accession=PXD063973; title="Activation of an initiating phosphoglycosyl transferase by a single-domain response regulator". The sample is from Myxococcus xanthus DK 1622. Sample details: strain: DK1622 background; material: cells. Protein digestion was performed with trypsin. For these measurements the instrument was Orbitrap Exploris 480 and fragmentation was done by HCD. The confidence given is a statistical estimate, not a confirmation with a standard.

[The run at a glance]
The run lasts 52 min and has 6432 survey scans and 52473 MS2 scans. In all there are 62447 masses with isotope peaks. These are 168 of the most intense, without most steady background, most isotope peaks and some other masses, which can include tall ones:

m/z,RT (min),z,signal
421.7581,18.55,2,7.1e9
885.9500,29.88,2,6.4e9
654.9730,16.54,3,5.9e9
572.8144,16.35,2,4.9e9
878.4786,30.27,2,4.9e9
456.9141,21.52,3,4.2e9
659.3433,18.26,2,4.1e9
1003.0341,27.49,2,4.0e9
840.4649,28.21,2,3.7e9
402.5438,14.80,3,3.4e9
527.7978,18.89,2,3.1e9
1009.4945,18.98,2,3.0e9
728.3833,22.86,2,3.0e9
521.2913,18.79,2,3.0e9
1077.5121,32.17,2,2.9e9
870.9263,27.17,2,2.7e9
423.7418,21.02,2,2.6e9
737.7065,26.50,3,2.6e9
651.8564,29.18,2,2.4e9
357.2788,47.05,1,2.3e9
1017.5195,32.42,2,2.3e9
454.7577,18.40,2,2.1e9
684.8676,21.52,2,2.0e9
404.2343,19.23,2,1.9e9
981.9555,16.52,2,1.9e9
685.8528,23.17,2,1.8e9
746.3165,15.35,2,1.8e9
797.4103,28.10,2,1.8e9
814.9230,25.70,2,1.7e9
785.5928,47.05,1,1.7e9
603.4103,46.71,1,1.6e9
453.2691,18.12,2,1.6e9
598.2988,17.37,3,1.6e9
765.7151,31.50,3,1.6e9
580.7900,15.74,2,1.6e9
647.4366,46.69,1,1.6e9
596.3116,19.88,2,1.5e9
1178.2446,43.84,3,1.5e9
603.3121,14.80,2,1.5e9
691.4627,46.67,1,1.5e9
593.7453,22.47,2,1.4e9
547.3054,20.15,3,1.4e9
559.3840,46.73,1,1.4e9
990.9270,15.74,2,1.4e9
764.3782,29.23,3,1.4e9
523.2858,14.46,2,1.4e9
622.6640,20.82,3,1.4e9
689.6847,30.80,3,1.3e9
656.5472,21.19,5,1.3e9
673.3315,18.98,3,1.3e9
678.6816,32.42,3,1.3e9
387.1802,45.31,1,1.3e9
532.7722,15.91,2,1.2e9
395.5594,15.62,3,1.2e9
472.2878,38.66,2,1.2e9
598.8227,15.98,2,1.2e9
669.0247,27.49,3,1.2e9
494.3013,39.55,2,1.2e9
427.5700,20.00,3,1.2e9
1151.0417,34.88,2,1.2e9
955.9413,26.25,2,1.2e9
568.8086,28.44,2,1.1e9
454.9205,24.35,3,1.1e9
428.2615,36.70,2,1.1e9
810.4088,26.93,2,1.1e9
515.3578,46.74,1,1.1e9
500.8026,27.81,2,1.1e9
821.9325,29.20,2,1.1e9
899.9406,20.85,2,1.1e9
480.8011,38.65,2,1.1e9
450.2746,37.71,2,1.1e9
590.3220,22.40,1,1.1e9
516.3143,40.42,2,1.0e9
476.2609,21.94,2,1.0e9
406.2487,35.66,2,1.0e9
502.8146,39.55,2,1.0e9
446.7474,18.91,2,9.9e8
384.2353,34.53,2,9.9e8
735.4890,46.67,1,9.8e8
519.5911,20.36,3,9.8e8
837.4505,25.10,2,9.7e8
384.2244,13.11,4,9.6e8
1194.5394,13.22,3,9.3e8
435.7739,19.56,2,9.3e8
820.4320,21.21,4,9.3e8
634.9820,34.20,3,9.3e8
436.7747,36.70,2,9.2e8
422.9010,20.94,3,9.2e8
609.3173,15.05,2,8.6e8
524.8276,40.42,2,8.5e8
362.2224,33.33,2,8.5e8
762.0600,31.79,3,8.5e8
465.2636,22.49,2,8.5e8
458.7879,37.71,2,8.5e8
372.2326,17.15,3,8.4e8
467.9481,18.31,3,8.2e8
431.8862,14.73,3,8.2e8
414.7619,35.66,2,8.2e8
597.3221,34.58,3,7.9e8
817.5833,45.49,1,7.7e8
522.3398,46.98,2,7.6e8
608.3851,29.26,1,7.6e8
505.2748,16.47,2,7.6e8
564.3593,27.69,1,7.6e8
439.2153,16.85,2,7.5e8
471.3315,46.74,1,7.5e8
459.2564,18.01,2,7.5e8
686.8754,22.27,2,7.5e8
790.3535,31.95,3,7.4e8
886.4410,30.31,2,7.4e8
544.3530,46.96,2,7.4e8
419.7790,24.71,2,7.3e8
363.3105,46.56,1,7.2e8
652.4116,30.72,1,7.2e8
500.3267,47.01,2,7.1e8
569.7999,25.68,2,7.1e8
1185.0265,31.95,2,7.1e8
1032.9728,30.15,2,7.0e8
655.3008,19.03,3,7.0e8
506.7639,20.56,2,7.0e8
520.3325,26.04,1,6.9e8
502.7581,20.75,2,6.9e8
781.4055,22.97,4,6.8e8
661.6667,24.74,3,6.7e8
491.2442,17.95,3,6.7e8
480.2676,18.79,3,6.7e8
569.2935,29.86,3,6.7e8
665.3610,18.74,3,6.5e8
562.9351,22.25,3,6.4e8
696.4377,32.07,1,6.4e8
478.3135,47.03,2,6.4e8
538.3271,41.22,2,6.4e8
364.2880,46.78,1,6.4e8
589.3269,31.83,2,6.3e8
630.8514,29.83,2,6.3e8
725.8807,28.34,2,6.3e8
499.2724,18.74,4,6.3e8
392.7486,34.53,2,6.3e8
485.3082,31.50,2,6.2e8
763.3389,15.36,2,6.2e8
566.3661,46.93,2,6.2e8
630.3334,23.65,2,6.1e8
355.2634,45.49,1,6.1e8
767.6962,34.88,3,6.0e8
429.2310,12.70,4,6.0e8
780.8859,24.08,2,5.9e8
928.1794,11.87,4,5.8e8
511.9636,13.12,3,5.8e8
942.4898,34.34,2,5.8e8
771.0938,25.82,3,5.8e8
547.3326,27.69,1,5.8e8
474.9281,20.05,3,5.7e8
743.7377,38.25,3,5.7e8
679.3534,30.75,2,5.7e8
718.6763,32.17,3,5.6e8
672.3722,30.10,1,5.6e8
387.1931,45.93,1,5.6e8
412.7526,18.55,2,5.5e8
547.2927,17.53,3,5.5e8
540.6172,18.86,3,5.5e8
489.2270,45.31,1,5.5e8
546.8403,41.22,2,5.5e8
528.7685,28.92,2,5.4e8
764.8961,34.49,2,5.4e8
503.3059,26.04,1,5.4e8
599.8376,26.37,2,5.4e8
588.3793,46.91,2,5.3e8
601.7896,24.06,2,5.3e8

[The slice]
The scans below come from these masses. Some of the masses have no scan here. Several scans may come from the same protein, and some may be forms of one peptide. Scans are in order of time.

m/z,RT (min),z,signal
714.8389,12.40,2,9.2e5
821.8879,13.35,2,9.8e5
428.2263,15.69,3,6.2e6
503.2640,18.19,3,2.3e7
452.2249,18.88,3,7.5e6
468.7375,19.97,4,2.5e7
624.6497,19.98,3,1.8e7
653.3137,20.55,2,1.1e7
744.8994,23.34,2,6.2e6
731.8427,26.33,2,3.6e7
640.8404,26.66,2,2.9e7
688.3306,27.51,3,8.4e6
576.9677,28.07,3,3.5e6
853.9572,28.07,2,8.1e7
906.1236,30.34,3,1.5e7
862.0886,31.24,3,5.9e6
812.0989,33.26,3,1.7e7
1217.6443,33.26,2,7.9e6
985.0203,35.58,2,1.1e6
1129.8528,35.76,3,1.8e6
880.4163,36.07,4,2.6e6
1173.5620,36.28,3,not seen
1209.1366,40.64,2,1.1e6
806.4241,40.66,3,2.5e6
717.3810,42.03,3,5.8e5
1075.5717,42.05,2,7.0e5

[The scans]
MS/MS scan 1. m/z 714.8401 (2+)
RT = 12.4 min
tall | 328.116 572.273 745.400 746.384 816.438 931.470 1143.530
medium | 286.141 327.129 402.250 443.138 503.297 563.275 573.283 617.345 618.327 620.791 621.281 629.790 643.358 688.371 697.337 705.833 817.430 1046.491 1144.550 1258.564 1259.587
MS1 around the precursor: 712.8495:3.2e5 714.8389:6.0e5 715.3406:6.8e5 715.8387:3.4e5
Interpreted peaks:
ion	m/z
y3	402.250
y4	503.297
y5	617.345
y6	688.371
y7	745.400
y8	816.438
y9	931.470
y10	1046.491
y11	1143.530
y11^2+	572.273
y12	1258.564
y12^2+	629.790
b3	286.141
y11-18^2+	563.275
y12-18^2+	620.791
y12-17^2+	621.281
p-18^2+	705.833
DPD internal	328.116
Candidate peptides:
* AVDPDN[Deamidated]AGANTQVR [fairly high, 95%]
Protein: Alkaline phosphatase (MXAN_1389, Q1DCH7)

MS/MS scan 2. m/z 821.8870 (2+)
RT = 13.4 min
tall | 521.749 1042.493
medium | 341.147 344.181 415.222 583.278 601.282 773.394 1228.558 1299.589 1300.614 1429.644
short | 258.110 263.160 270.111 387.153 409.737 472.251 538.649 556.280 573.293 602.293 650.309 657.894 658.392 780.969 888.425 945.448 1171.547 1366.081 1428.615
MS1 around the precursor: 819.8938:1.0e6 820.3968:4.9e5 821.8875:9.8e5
Interpreted peaks:
ion	m/z
y7	773.394
y8	888.425
y9	945.448
y10	1042.493
y10^2+	521.749
y11	1171.547
y12	1228.558
y13	1299.589
y13^2+	650.309
y14	1428.615
b3	344.181
b4	415.222
b6	601.282
b6-18	583.278
a6	573.293
QE internal	258.110
PGD internal	270.111
GEPG internal	341.147
EAGE internal	387.153
Candidate peptides:
* TLEAGEPGDGGQEQVR [high, 99%]
Protein: Co-chaperone protein HscB homolog (hscB, Q1D2G3)

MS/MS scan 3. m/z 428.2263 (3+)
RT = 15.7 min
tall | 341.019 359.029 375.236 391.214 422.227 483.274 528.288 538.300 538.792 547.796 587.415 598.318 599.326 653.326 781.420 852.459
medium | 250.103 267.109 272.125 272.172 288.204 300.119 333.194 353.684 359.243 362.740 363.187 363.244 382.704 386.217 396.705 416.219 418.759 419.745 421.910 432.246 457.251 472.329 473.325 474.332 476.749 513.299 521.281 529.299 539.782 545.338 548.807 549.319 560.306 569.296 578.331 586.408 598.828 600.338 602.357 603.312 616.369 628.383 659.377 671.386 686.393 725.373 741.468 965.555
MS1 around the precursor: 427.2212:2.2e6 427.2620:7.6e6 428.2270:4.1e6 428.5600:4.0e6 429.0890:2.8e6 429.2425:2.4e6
Interpreted peaks:
ion	m/z
y2	288.204
y3	375.236
y4	538.300
y5	653.326
y6	781.420
y6^2+	391.214
y7	852.459
y8^2+	483.274
y9^2+	547.796
y10^2+	598.318
y6-17^2+	382.704
y9-18^2+	538.792
b3-18	300.119
p-18^3+	422.227
Candidate peptides:
* STEIAKDYSLR [high, 99%]
Protein: Alkaline phosphatase (MXAN_1389, Q1DCH7)

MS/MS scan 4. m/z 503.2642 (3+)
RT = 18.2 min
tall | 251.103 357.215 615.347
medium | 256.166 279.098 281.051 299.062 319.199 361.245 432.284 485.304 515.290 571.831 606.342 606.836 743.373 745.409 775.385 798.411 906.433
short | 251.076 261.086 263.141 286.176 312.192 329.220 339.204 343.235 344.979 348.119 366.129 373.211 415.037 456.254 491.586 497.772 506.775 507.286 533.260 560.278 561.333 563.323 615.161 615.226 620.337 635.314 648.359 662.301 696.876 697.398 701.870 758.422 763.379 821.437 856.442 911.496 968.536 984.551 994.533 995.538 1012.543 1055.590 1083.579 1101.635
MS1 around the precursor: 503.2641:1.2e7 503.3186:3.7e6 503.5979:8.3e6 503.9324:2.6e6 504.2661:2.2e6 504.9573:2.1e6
Interpreted peaks:
ion	m/z
y3	319.199
y4	432.284
y5	561.333
y6	648.359
y7	745.409
y7^2+	373.211
y9^2+	515.290
y10^2+	571.831
y11^2+	615.347
y12^2+	696.876
b2	279.098
b3	366.129
b5	635.314
b6	763.379
y8-17	856.442
y9-17	1012.543
y9-17^2+	506.775
y10-17^2+	563.323
y11-18^2+	606.342
y11-17^2+	606.836
b2-18	261.086
b3-18	348.119
a2	251.103
LTA internal	286.176
Candidate peptides:
* DYSLRQPSELTAK [high, 99%]
Protein: Alkaline phosphatase (MXAN_1389, Q1DCH7)

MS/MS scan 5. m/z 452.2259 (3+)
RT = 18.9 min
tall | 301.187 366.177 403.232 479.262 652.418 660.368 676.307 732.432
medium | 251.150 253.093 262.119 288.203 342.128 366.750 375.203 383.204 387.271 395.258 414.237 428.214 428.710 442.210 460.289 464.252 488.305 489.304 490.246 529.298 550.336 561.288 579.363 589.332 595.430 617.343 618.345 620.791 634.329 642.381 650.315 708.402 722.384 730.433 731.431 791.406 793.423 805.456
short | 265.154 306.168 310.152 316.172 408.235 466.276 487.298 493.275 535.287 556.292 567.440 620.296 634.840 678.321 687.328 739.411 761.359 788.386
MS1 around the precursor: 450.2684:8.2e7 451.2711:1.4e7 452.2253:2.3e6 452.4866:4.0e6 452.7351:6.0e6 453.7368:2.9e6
Interpreted peaks:
ion	m/z
y3	301.187
y4	464.252
y5	535.287
y6	650.315
b2	253.093
b3	366.177
b4	479.262
Candidate peptides:
* DHLIPEDAYPGK [high, 99%]
Protein: Alkaline phosphatase (MXAN_1389, Q1DCH7)

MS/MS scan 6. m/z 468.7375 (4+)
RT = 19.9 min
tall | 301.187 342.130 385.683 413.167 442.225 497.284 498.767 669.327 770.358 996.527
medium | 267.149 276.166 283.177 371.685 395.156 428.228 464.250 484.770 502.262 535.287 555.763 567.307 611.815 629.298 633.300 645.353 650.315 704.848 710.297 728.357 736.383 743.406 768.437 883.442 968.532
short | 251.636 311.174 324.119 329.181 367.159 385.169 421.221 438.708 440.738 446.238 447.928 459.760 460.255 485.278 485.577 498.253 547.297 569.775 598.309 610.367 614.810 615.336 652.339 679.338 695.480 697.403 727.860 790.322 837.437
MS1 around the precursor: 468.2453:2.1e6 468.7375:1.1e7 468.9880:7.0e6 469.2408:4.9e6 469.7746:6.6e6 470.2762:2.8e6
Relative to scan 5, the neutral mass is about 517.27 Da heavier. Shared peaks include that scan's y3, y4, y5 and y6. Moved by the same mass: that scan's b2 to 770.358 (b6 here), b3 to 883.442 (b7 here), b4 to 996.527 (b8 here).
Interpreted peaks:
ion	m/z
y3	301.187
y4	464.250
y5	535.287
y6	650.315
y8^2+	438.708
b3	421.221
b5	633.300
b6	770.358
b6^2+	385.683
b7	883.442
b7^2+	442.225
b8	996.527
b8^2+	498.767
b9^2+	547.297
b10^2+	611.815
b11^2+	669.327
b12^2+	704.848
y3-18	283.177
y4-18	446.238
a8	968.532
PED-18 internal	324.119
PED internal	342.130
PEDA internal	413.167
Candidate peptides:
* TYRPDHLIPEDAYPGK [high, 99%]
Protein: Alkaline phosphatase (MXAN_1389, Q1DCH7)

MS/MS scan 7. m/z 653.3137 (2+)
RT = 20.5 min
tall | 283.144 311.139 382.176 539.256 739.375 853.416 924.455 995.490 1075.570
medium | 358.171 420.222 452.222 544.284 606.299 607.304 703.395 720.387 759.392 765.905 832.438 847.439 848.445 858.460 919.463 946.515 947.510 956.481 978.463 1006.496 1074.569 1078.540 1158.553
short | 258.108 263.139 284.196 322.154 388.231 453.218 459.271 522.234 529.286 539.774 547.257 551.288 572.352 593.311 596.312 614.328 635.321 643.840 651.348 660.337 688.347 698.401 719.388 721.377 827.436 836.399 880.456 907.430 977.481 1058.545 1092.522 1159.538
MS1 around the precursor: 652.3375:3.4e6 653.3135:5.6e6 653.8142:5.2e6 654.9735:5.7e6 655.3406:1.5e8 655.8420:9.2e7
Interpreted peaks:
ion	m/z
y3	452.222
y4	539.256
y6	739.375
y7	853.416
y8	924.455
y9	995.490
y10	1158.553
b2	311.139
b3	382.176
b4	453.218
y4-17	522.234
y5-17	635.321
y8-17	907.430
y9-18	977.481
y9-17	978.463
b8-18	836.399
a2	283.144
Candidate peptides:
* FYAANSLSNYR [high, 99%]
Protein: Alkaline phosphatase (MXAN_1389, Q1DCH7)

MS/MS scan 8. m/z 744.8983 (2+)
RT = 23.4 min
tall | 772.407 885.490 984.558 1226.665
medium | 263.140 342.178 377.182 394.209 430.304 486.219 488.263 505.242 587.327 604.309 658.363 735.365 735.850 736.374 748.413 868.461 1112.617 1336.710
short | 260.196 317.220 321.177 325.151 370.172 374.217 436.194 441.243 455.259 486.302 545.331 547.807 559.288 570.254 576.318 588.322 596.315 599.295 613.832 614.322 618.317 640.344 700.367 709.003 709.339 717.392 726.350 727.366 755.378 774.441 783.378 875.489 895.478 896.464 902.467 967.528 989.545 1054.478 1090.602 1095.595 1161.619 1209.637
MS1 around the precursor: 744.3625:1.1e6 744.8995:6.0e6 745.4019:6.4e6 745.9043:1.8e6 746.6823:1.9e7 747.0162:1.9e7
Interpreted peaks:
ion	m/z
y3	374.217
y4	488.263
y5	587.327
y6	658.363
y7	772.407
y8	885.490
y9	984.558
y10	1112.617
y11	1226.665
y11^2+	613.832
b2	263.140
b3	377.182
b4	505.242
b5	604.309
b6	717.392
b8	902.467
y7-17	755.378
y8-17	868.461
y9-17	967.528
y10-17	1095.595
y11-17	1209.637
b6-17	700.367
a5	576.318
VNQ internal	342.178
VNQV internal	441.243
NQVL internal	455.259
Candidate peptides:
* YVNQVLNAVNQAR [high, 99%]
Protein: Alkaline phosphatase (MXAN_1389, Q1DCH7)

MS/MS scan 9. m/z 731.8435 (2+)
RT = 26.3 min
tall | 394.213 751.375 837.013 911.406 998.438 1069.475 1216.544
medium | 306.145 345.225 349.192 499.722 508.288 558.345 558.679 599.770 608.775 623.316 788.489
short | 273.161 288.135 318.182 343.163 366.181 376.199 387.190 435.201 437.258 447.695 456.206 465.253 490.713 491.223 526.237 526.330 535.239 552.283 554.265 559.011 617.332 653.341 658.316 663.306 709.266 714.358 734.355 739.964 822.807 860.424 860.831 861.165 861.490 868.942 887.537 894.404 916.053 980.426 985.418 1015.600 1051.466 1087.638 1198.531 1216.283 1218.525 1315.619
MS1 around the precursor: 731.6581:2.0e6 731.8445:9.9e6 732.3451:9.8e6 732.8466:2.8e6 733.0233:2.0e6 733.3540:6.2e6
Interpreted peaks:
ion	m/z
y3	345.225
y4	508.288
y5	623.316
y6	751.375
y7	911.406
y7^2+	456.206
y8	998.438
y8^2+	499.722
y9	1069.475
y9^2+	535.239
y10	1216.544
y10^2+	608.775
y11	1315.619
y11^2+	658.316
b3	394.213
b4	465.253
b5	552.283
y6-17	734.355
y7-17^2+	447.695
y8-18	980.426
y8-18^2+	490.713
y9-18	1051.466
y9-18^2+	526.237
y10-18	1198.531
y10-18^2+	599.770
b3-18	376.199
a4	437.258
FAS-18 internal	288.135
FAS internal	306.145
VFA internal	318.182
Candidate peptides:
* FVFASC[Carbamidomethyl]QDYIGR [high, 99%]
Protein: Alkaline phosphatase (MXAN_1389, Q1DCH7)

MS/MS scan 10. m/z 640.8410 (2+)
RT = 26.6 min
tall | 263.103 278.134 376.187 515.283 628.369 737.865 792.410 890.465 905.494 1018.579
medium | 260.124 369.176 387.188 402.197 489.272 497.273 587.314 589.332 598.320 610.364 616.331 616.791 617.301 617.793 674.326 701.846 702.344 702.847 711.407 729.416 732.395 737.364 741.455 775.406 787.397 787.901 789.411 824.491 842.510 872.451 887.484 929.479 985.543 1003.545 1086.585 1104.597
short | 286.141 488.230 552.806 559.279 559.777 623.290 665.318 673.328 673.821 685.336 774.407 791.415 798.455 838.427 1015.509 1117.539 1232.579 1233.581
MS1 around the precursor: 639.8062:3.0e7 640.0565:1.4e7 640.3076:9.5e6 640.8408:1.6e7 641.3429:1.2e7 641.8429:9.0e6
Interpreted peaks:
ion	m/z
y3	278.134
y8	792.410
y9	905.494
y10	1018.579
b2	263.103
b3	376.187
b4	489.272
b6	732.395
b7	789.411
b8	890.465
b9	1003.545
b10	1104.597
b10^2+	552.806
y3-18	260.124
y8-18	774.407
y9-18	887.484
b8-18	872.451
b9-18	985.543
b10-18	1086.585
b11-18^2+	587.314
DGTI internal	387.188
KDGT internal	402.197
Candidate peptides:
* DFIIKDGTITSA [high, 99%]
Protein: Alkaline phosphatase (MXAN_1389, Q1DCH7)

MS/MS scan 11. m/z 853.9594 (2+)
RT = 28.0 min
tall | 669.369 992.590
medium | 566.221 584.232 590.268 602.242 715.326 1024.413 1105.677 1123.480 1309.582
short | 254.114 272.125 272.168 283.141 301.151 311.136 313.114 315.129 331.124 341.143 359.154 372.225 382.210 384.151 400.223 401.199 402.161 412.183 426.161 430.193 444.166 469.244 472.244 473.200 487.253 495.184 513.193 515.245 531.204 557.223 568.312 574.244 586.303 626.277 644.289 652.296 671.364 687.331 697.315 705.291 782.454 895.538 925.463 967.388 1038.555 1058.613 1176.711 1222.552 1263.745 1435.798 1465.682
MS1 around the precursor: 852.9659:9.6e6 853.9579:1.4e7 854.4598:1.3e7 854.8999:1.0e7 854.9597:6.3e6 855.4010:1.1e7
Interpreted peaks:
ion	m/z
y7	669.369
y8	782.454
y9	895.538
y10	992.590
y11	1105.677
y12	1176.711
y13	1263.745
y15	1435.798
b3	272.125
b6	531.204
b7	602.242
b8	715.326
b10	925.463
b11	1038.555
b3-18	254.114
b4-18	311.136
b5-18	426.161
b6-18	513.193
b7-18	584.232
b8-18	697.315
a7	574.244
a8	687.331
ATGA internal	301.151
AAGD internal	315.129
AGDS internal	331.124
Candidate peptides:
* EAAGDSAIPLIPATGAPR [high, 99%]
Protein: Alkaline phosphatase (MXAN_1389, Q1DCH7)

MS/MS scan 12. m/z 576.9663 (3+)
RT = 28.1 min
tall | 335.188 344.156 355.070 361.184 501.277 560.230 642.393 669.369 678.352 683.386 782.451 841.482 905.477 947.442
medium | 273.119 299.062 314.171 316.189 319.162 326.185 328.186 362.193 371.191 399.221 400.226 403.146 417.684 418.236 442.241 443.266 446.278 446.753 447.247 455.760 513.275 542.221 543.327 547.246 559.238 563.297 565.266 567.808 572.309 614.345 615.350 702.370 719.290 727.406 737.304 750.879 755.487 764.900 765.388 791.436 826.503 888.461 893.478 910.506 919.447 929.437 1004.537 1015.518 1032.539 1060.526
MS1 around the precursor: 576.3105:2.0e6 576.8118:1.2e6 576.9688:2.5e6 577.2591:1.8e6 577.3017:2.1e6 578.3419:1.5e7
Interpreted peaks:
ion	m/z
y4	400.226
y5	501.277
y6	572.309
y7	669.369
y7^2+	335.188
y8	782.451
y16^2+	764.900
b8	737.304
b10	947.442
b11	1060.526
y3-17	326.185
b8-18	719.290
b10-18	929.437
a10	919.447
Candidate peptides:
* EAAGDSAIPLIPATGAPR, carrying a sodium ion in place of a proton (+21.982 Da) at an undetermined site [low, 40%]
Protein: Alkaline phosphatase (MXAN_1389, Q1DCH7), if the peptide is right

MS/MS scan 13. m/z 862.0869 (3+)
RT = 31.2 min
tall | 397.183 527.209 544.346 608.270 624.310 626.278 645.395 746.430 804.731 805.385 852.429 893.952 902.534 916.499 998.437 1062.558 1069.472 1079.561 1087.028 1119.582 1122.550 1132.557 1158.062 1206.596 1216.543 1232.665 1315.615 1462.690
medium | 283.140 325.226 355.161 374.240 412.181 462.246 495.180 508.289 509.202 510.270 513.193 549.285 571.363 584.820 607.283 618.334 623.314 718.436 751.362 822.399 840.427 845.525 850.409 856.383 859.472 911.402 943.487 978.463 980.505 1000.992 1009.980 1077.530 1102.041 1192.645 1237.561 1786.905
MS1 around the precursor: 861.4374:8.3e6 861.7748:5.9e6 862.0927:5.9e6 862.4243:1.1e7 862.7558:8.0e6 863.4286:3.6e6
Against scan 9, the neutral mass is about 1121.57 Da heavier. Recurring here: scan 9's y4, y5, y6, y7, y8, y9, y10 and y11.
Interpreted peaks:
ion	m/z
y4	508.289
y5	623.314
y6	751.362
y7	911.402
y8	998.437
y9	1069.472
y10	1216.543
y11	1315.615
y12	1462.690
y15	1786.905
y15^2+	893.952
y16^2+	943.487
y17^2+	1000.992
y19^2+	1087.028
y20^2+	1122.550
y21^2+	1158.062
y22^2+	1206.596
y22^3+	804.731
PVK internal	325.226
PAAGD internal	412.181
PAAGDD internal	527.209
PVKFV internal	571.363
Candidate peptides:
* TAPAAGDDVPVKFVFASC[Carbamidomethyl]QDYIGR [high, 99%]
Protein: Alkaline phosphatase (MXAN_1389, Q1DCH7)
Probably co-isolated: INPNANPEQVC[Carbamidomethyl]LLGC[Carbamidomethyl]GVTTGLGAVK [z=3] - y4 374.240, b5 510.270, y6 544.346, b6 624.310, y7 645.395, b8 850.409, y10 902.534, b9 978.463, y11 1062.558, b10 1077.530, y12 1119.582, y13 1232.665, b11 1237.561

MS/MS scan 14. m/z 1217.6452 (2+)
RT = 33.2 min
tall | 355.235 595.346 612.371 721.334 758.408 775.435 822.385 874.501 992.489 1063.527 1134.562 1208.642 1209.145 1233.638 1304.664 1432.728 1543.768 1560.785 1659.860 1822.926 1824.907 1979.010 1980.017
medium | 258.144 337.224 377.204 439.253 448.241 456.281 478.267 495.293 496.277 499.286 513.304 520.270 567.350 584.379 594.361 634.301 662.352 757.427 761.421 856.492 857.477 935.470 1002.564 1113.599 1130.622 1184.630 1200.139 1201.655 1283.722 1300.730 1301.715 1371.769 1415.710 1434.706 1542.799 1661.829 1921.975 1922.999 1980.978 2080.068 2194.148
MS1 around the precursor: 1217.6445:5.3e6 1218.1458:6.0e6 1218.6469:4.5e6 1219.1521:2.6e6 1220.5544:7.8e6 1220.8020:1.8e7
Interpreted peaks:
ion	m/z
y3	377.204
y4	448.241
y6	634.301
y7	721.334
y8	822.385
y9	935.470
y10	992.489
y11	1063.527
y12	1134.562
y13	1233.638
y14	1304.664
y15	1432.728
y16	1560.785
y17	1659.860
y18	1822.926
y19	1921.975
y20	1979.010
y21	2080.068
b3	355.235
b4	456.281
b5	513.304
b6	612.371
b7	775.435
b8	874.501
b9	1002.564
b10	1130.622
b11	1201.655
b12	1300.730
b13	1371.769
y2-18	258.144
y15-17	1415.710
y16-17	1543.768
b3-18	337.224
b4-17	439.253
b5-18	495.293
b5-17	496.277
b6-18	594.361
b6-17	595.346
b7-18	757.427
b7-17	758.408
b8-18	856.492
b8-17	857.477
b10-17	1113.599
b11-17	1184.630
a6	584.379
p-18^2+	1208.642
p-17^2+	1209.145
y20 iso1	1980.017
Candidate peptides:
* QILTGVYVQQAVAAGLTSGEATEK [high, 99%]
Protein: Alkaline phosphatase (MXAN_1389, Q1DCH7)

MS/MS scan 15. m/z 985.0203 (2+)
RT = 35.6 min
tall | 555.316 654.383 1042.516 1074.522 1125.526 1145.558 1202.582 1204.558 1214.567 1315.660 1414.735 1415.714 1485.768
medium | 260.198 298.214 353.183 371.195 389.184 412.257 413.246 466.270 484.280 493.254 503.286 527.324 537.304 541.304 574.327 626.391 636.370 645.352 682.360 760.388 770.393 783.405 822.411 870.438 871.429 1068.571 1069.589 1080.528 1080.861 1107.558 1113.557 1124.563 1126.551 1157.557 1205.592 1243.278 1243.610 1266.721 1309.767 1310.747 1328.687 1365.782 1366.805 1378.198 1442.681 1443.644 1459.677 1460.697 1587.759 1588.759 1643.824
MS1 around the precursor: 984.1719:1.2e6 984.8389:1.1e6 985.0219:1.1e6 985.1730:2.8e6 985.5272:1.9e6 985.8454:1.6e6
Interpreted peaks:
ion	m/z
y6	682.360
y7	783.405
y8	870.438
y10	1074.522
y11	1145.558
y12	1202.582
y13	1315.660
y14	1414.735
y15	1485.768
b4	371.195
b5	484.280
b6	555.316
b7	654.383
b4-18	353.183
b5-18	466.270
b6-18	537.304
b7-18	636.370
a7	626.391
Candidate peptides:
* ELAGLAVIGAGFSTGSTVYR [high, 99%]
Protein: Alkaline phosphatase (MXAN_1389, Q1DCH7)

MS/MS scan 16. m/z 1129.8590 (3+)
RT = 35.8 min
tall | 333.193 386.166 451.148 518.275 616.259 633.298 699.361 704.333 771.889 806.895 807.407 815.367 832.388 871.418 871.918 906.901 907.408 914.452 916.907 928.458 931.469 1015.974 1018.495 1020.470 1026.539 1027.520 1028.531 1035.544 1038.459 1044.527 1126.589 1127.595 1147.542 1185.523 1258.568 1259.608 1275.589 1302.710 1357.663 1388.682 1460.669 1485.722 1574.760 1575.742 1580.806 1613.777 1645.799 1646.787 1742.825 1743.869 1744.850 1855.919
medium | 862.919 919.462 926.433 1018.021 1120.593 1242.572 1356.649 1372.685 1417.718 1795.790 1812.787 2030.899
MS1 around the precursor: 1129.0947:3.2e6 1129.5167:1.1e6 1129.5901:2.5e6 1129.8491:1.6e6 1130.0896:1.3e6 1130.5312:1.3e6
Interpreted peaks:
ion	m/z
y2	333.193
y4	518.275
y5	633.298
y6	704.333
y7	832.388
y8	931.469
y9	1018.495
y10	1147.542
y11	1275.589
y12	1388.682
y13	1574.760
y14	1645.799
y17^2+	1015.974
b11	1038.459
b12	1185.523
b18	1812.787
y7-17	815.367
y8-17	914.452
y11-17	1258.568
EQQ internal	386.166
Candidate peptides:
* YMGTAGASEGIFGNEQQAWLQESVQADNAWK selected as M+1 [fairly high, 90%]
Protein: Alkaline phosphatase (MXAN_1389, Q1DCH7)

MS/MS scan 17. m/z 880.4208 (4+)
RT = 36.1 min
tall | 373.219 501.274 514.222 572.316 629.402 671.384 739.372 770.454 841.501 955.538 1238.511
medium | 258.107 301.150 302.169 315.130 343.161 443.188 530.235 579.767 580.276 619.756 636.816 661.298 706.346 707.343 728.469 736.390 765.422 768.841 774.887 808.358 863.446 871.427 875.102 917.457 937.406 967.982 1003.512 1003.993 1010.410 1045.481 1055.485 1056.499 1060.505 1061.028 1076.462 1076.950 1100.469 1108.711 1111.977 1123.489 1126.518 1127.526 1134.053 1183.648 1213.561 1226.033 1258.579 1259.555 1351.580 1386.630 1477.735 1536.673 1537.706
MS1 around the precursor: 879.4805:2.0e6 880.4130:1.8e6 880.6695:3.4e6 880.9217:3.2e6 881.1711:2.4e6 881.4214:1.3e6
Interpreted peaks:
ion	m/z
y3	373.219
y4	501.274
y5	572.316
y6	671.384
y7	770.454
y8	841.501
y9	955.538
y11	1183.648
b3	315.130
b4	443.188
b5	514.222
b6	661.298
b7	808.358
b8	937.406
b9	1100.469
b10	1213.561
b20^2+	1076.462
b21^2+	1111.977
b23^2+	1226.033
EQ internal	258.107
DIN internal	343.161
Candidate peptides:
* NAEQAFFEYIPMDHGASDAGAIDINAVVAQPTR [high, 99%]
Protein: Alkaline phosphatase (MXAN_1389, Q1DCH7)

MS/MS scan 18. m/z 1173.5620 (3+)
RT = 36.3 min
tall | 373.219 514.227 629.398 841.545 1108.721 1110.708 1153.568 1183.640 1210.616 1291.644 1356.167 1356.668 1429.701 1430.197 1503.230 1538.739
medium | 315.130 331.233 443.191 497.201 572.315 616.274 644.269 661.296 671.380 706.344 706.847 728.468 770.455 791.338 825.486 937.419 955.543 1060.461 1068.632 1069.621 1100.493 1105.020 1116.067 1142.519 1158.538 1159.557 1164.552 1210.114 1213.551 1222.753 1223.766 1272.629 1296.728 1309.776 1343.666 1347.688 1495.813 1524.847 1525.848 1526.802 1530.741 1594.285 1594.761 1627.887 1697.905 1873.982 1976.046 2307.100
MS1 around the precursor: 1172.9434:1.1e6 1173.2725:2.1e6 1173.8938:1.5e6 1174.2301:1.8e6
The same neutral mass as scan 17, at another charge and at about the same time. Recurring here: scan 17's b8, b10, y3, y5, y6, y7, y9 and y11.
Interpreted peaks:
ion	m/z
y3	373.219
y5	572.315
y6	671.380
y7	770.455
y9	955.543
y10	1068.632
y11	1183.640
y12	1296.728
y15	1495.813
y17	1697.905
y22^2+	1105.020
y23^2+	1153.568
y24^2+	1210.114
y25^2+	1291.644
y26^2+	1356.167
y27^2+	1429.701
y28^2+	1503.230
y29^2+	1538.739
b3	315.130
b4	443.191
b5	514.227
b6	661.296
b8	937.419
b10	1213.551
y30-17^2+	1594.285
b5-17	497.201
b6-17	644.269
b7-17	791.338
y24^2+ iso1	1210.616
y26^2+ iso1	1356.668
y27^2+ iso1	1430.197
Candidate peptides:
* NAEQAFFEYIPMDHGASDAGAIDINAVVAQPTR [high, 99%]
Protein: Alkaline phosphatase (MXAN_1389, Q1DCH7)
Probably co-isolated: QSYQMGHGAVVIASITSC[Carbamidomethyl]TNTSNPAVLVGAGILAK [z=3] - y3 331.233, y7 629.398, y8 728.468, b11 1158.538, y13 1222.753

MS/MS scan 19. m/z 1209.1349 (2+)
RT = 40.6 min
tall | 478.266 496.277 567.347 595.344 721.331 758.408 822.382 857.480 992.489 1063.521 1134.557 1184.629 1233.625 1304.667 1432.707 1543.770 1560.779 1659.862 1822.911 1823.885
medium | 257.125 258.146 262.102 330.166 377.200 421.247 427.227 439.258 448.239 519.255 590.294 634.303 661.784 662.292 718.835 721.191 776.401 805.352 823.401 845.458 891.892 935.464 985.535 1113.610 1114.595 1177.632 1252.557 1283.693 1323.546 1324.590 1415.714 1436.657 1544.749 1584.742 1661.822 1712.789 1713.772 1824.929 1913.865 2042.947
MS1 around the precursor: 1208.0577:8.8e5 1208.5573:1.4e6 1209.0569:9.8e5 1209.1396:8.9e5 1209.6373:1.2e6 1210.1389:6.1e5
Against scan 14, this peptide measures about 17.02 Da lighter. The peaks in common include scan 14's y11, y12, y13, y14, y15, y16, y17 and y18. Shifted by that mass: that scan's b4 to 439.258, b5 to 496.277, b6 to 595.344, b7 to 758.408, b8 to 857.480.
Interpreted peaks:
ion	m/z
y3	377.200
y4	448.239
y6	634.303
y7	721.331
y8	822.382
y9	935.464
y10	992.489
y11	1063.521
y12	1134.557
y13	1233.625
y14	1304.667
y15	1432.707
y16	1560.779
y17	1659.862
y18	1822.911
b4	439.258
b5	496.277
b6	595.344
b7	758.408
b8	857.480
b9	985.535
b11	1184.629
b12	1283.693
y2-18	258.146
y8-17	805.352
y15-17	1415.714
y16-17	1543.770
b4-18	421.247
b5-18	478.266
a6	567.347
QQ internal	257.125
VQQA internal	427.227
YVQQ internal	519.255
Candidate peptides:
* [Gln->pyro-Glu]-QILTGVYVQQAVAAGLTSGEATEK [high, 99%]
Protein: Alkaline phosphatase (MXAN_1389, Q1DCH7)

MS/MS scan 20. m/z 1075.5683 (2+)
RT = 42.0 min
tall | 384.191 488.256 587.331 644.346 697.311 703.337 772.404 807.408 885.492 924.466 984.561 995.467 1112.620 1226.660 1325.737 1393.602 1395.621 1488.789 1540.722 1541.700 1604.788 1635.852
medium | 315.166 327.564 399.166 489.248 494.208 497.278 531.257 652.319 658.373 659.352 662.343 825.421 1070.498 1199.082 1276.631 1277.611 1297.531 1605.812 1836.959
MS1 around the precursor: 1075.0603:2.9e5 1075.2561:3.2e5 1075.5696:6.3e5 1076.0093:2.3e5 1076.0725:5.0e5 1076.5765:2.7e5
Compared with scan 8, this peptide measures about 661.34 Da heavier. Recurring here: scan 8's y4, y5, y6, y7, y8, y9, y10 and y11. Moved by the same mass: that scan's b2 to 924.466 (b9 here).
Interpreted peaks:
ion	m/z
y4	488.256
y5	587.331
y6	658.373
y7	772.404
y8	885.492
y9	984.561
y10	1112.620
y11	1226.660
y12	1325.737
y13	1488.789
y14	1635.852
b4	315.166
b7	662.343
b8	825.421
b9	924.466
b5-18	384.191
b6-18	497.278
b7-18	644.346
b8-18	807.408
Candidate peptides:
* SGGLSLFYVNQVLNAVNQAR [high, 99%]
Protein: Alkaline phosphatase (MXAN_1389, Q1DCH7)

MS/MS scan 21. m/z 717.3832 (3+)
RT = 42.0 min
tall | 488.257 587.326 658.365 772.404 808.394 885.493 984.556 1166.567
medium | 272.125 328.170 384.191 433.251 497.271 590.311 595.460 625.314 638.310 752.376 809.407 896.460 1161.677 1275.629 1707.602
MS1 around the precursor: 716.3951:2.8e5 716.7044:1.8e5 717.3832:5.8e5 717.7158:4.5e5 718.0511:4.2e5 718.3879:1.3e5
The same neutral mass as scan 20, in a different charge state and at about the same time. Recurring here: scan 20's y4, y5, y6, y7, y8 and y9.
Interpreted peaks:
ion	m/z
y4	488.257
y5	587.326
y6	658.365
y7	772.404
y8	885.493
y9	984.556
b5-18	384.191
b6-18	497.271
Candidate peptides:
* SGGLSLFYVNQVLNAVNQAR [fairly high, 90%]
Protein: Alkaline phosphatase (MXAN_1389, Q1DCH7)

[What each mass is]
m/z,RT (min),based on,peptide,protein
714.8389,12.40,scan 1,AVDPDN[Deamidated]AGANTQVR,Alkaline phosphatase (Q1DCH7)
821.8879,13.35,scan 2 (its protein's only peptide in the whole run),TLEAGEPGDGGQEQVR,hscB (rests on one peptide)
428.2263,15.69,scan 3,STEIAKDYSLR,Alkaline phosphatase (Q1DCH7)
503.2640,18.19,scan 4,DYSLRQPSELTAK,Alkaline phosphatase (Q1DCH7)
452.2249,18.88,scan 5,DHLIPEDAYPGK,Alkaline phosphatase (Q1DCH7)
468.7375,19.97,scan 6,TYRPDHLIPEDAYPGK,Alkaline phosphatase (Q1DCH7)
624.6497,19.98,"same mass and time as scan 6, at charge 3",TYRPDHLIPEDAYPGK,Alkaline phosphatase (Q1DCH7)
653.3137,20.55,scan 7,FYAANSLSNYR,Alkaline phosphatase (Q1DCH7)
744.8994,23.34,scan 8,YVNQVLNAVNQAR,Alkaline phosphatase (Q1DCH7)
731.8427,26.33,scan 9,FVFASC[Carbamidomethyl]QDYIGR,Alkaline phosphatase (Q1DCH7)
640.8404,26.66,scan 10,DFIIKDGTITSA,Alkaline phosphatase (Q1DCH7)
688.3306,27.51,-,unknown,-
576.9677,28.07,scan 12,"EAAGDSAIPLIPATGAPR, carrying a sodium ion in place of a proton (+21.982 Da) at an undetermined site (only a guess)","Alkaline phosphatase (Q1DCH7), if the peptide is right"
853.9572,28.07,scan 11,EAAGDSAIPLIPATGAPR,Alkaline phosphatase (Q1DCH7)
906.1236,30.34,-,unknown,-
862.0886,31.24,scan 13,TAPAAGDDVPVKFVFASC[Carbamidomethyl]QDYIGR,Alkaline phosphatase (Q1DCH7)
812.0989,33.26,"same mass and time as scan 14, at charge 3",QILTGVYVQQAVAAGLTSGEATEK,Alkaline phosphatase (Q1DCH7)
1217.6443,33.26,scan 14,QILTGVYVQQAVAAGLTSGEATEK,Alkaline phosphatase (Q1DCH7)
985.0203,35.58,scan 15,ELAGLAVIGAGFSTGSTVYR,Alkaline phosphatase (Q1DCH7)
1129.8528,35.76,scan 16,YMGTAGASEGIFGNEQQAWLQESVQADNAWK selected as M+1,Alkaline phosphatase (Q1DCH7)
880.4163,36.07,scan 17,NAEQAFFEYIPMDHGASDAGAIDINAVVAQPTR,Alkaline phosphatase (Q1DCH7)
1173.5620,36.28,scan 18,NAEQAFFEYIPMDHGASDAGAIDINAVVAQPTR,Alkaline phosphatase (Q1DCH7)
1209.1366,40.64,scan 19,[Gln->pyro-Glu]-QILTGVYVQQAVAAGLTSGEATEK,Alkaline phosphatase (Q1DCH7)
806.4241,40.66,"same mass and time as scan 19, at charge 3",[Gln->pyro-Glu]-QILTGVYVQQAVAAGLTSGEATEK,Alkaline phosphatase (Q1DCH7)
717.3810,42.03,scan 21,SGGLSLFYVNQVLNAVNQAR,Alkaline phosphatase (Q1DCH7)
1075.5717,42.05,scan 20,SGGLSLFYVNQVLNAVNQAR,Alkaline phosphatase (Q1DCH7)

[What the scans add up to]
- Scans 1, 3, 4, 5, 6, 7, 8, 9, 10, 11, 13, 14, 15, 16, 17, 18, 19, 20 and 21: 16 peptides of Alkaline phosphatase (MXAN_1389, Q1DCH7). These scans cover residues 84-97, 160-183, 243-253, 309-341, 361-376, 419-442, 448-485, 520-550, 642-661, 707-725 and 730-741 of its 741 residues. Scan 12 may belong here too.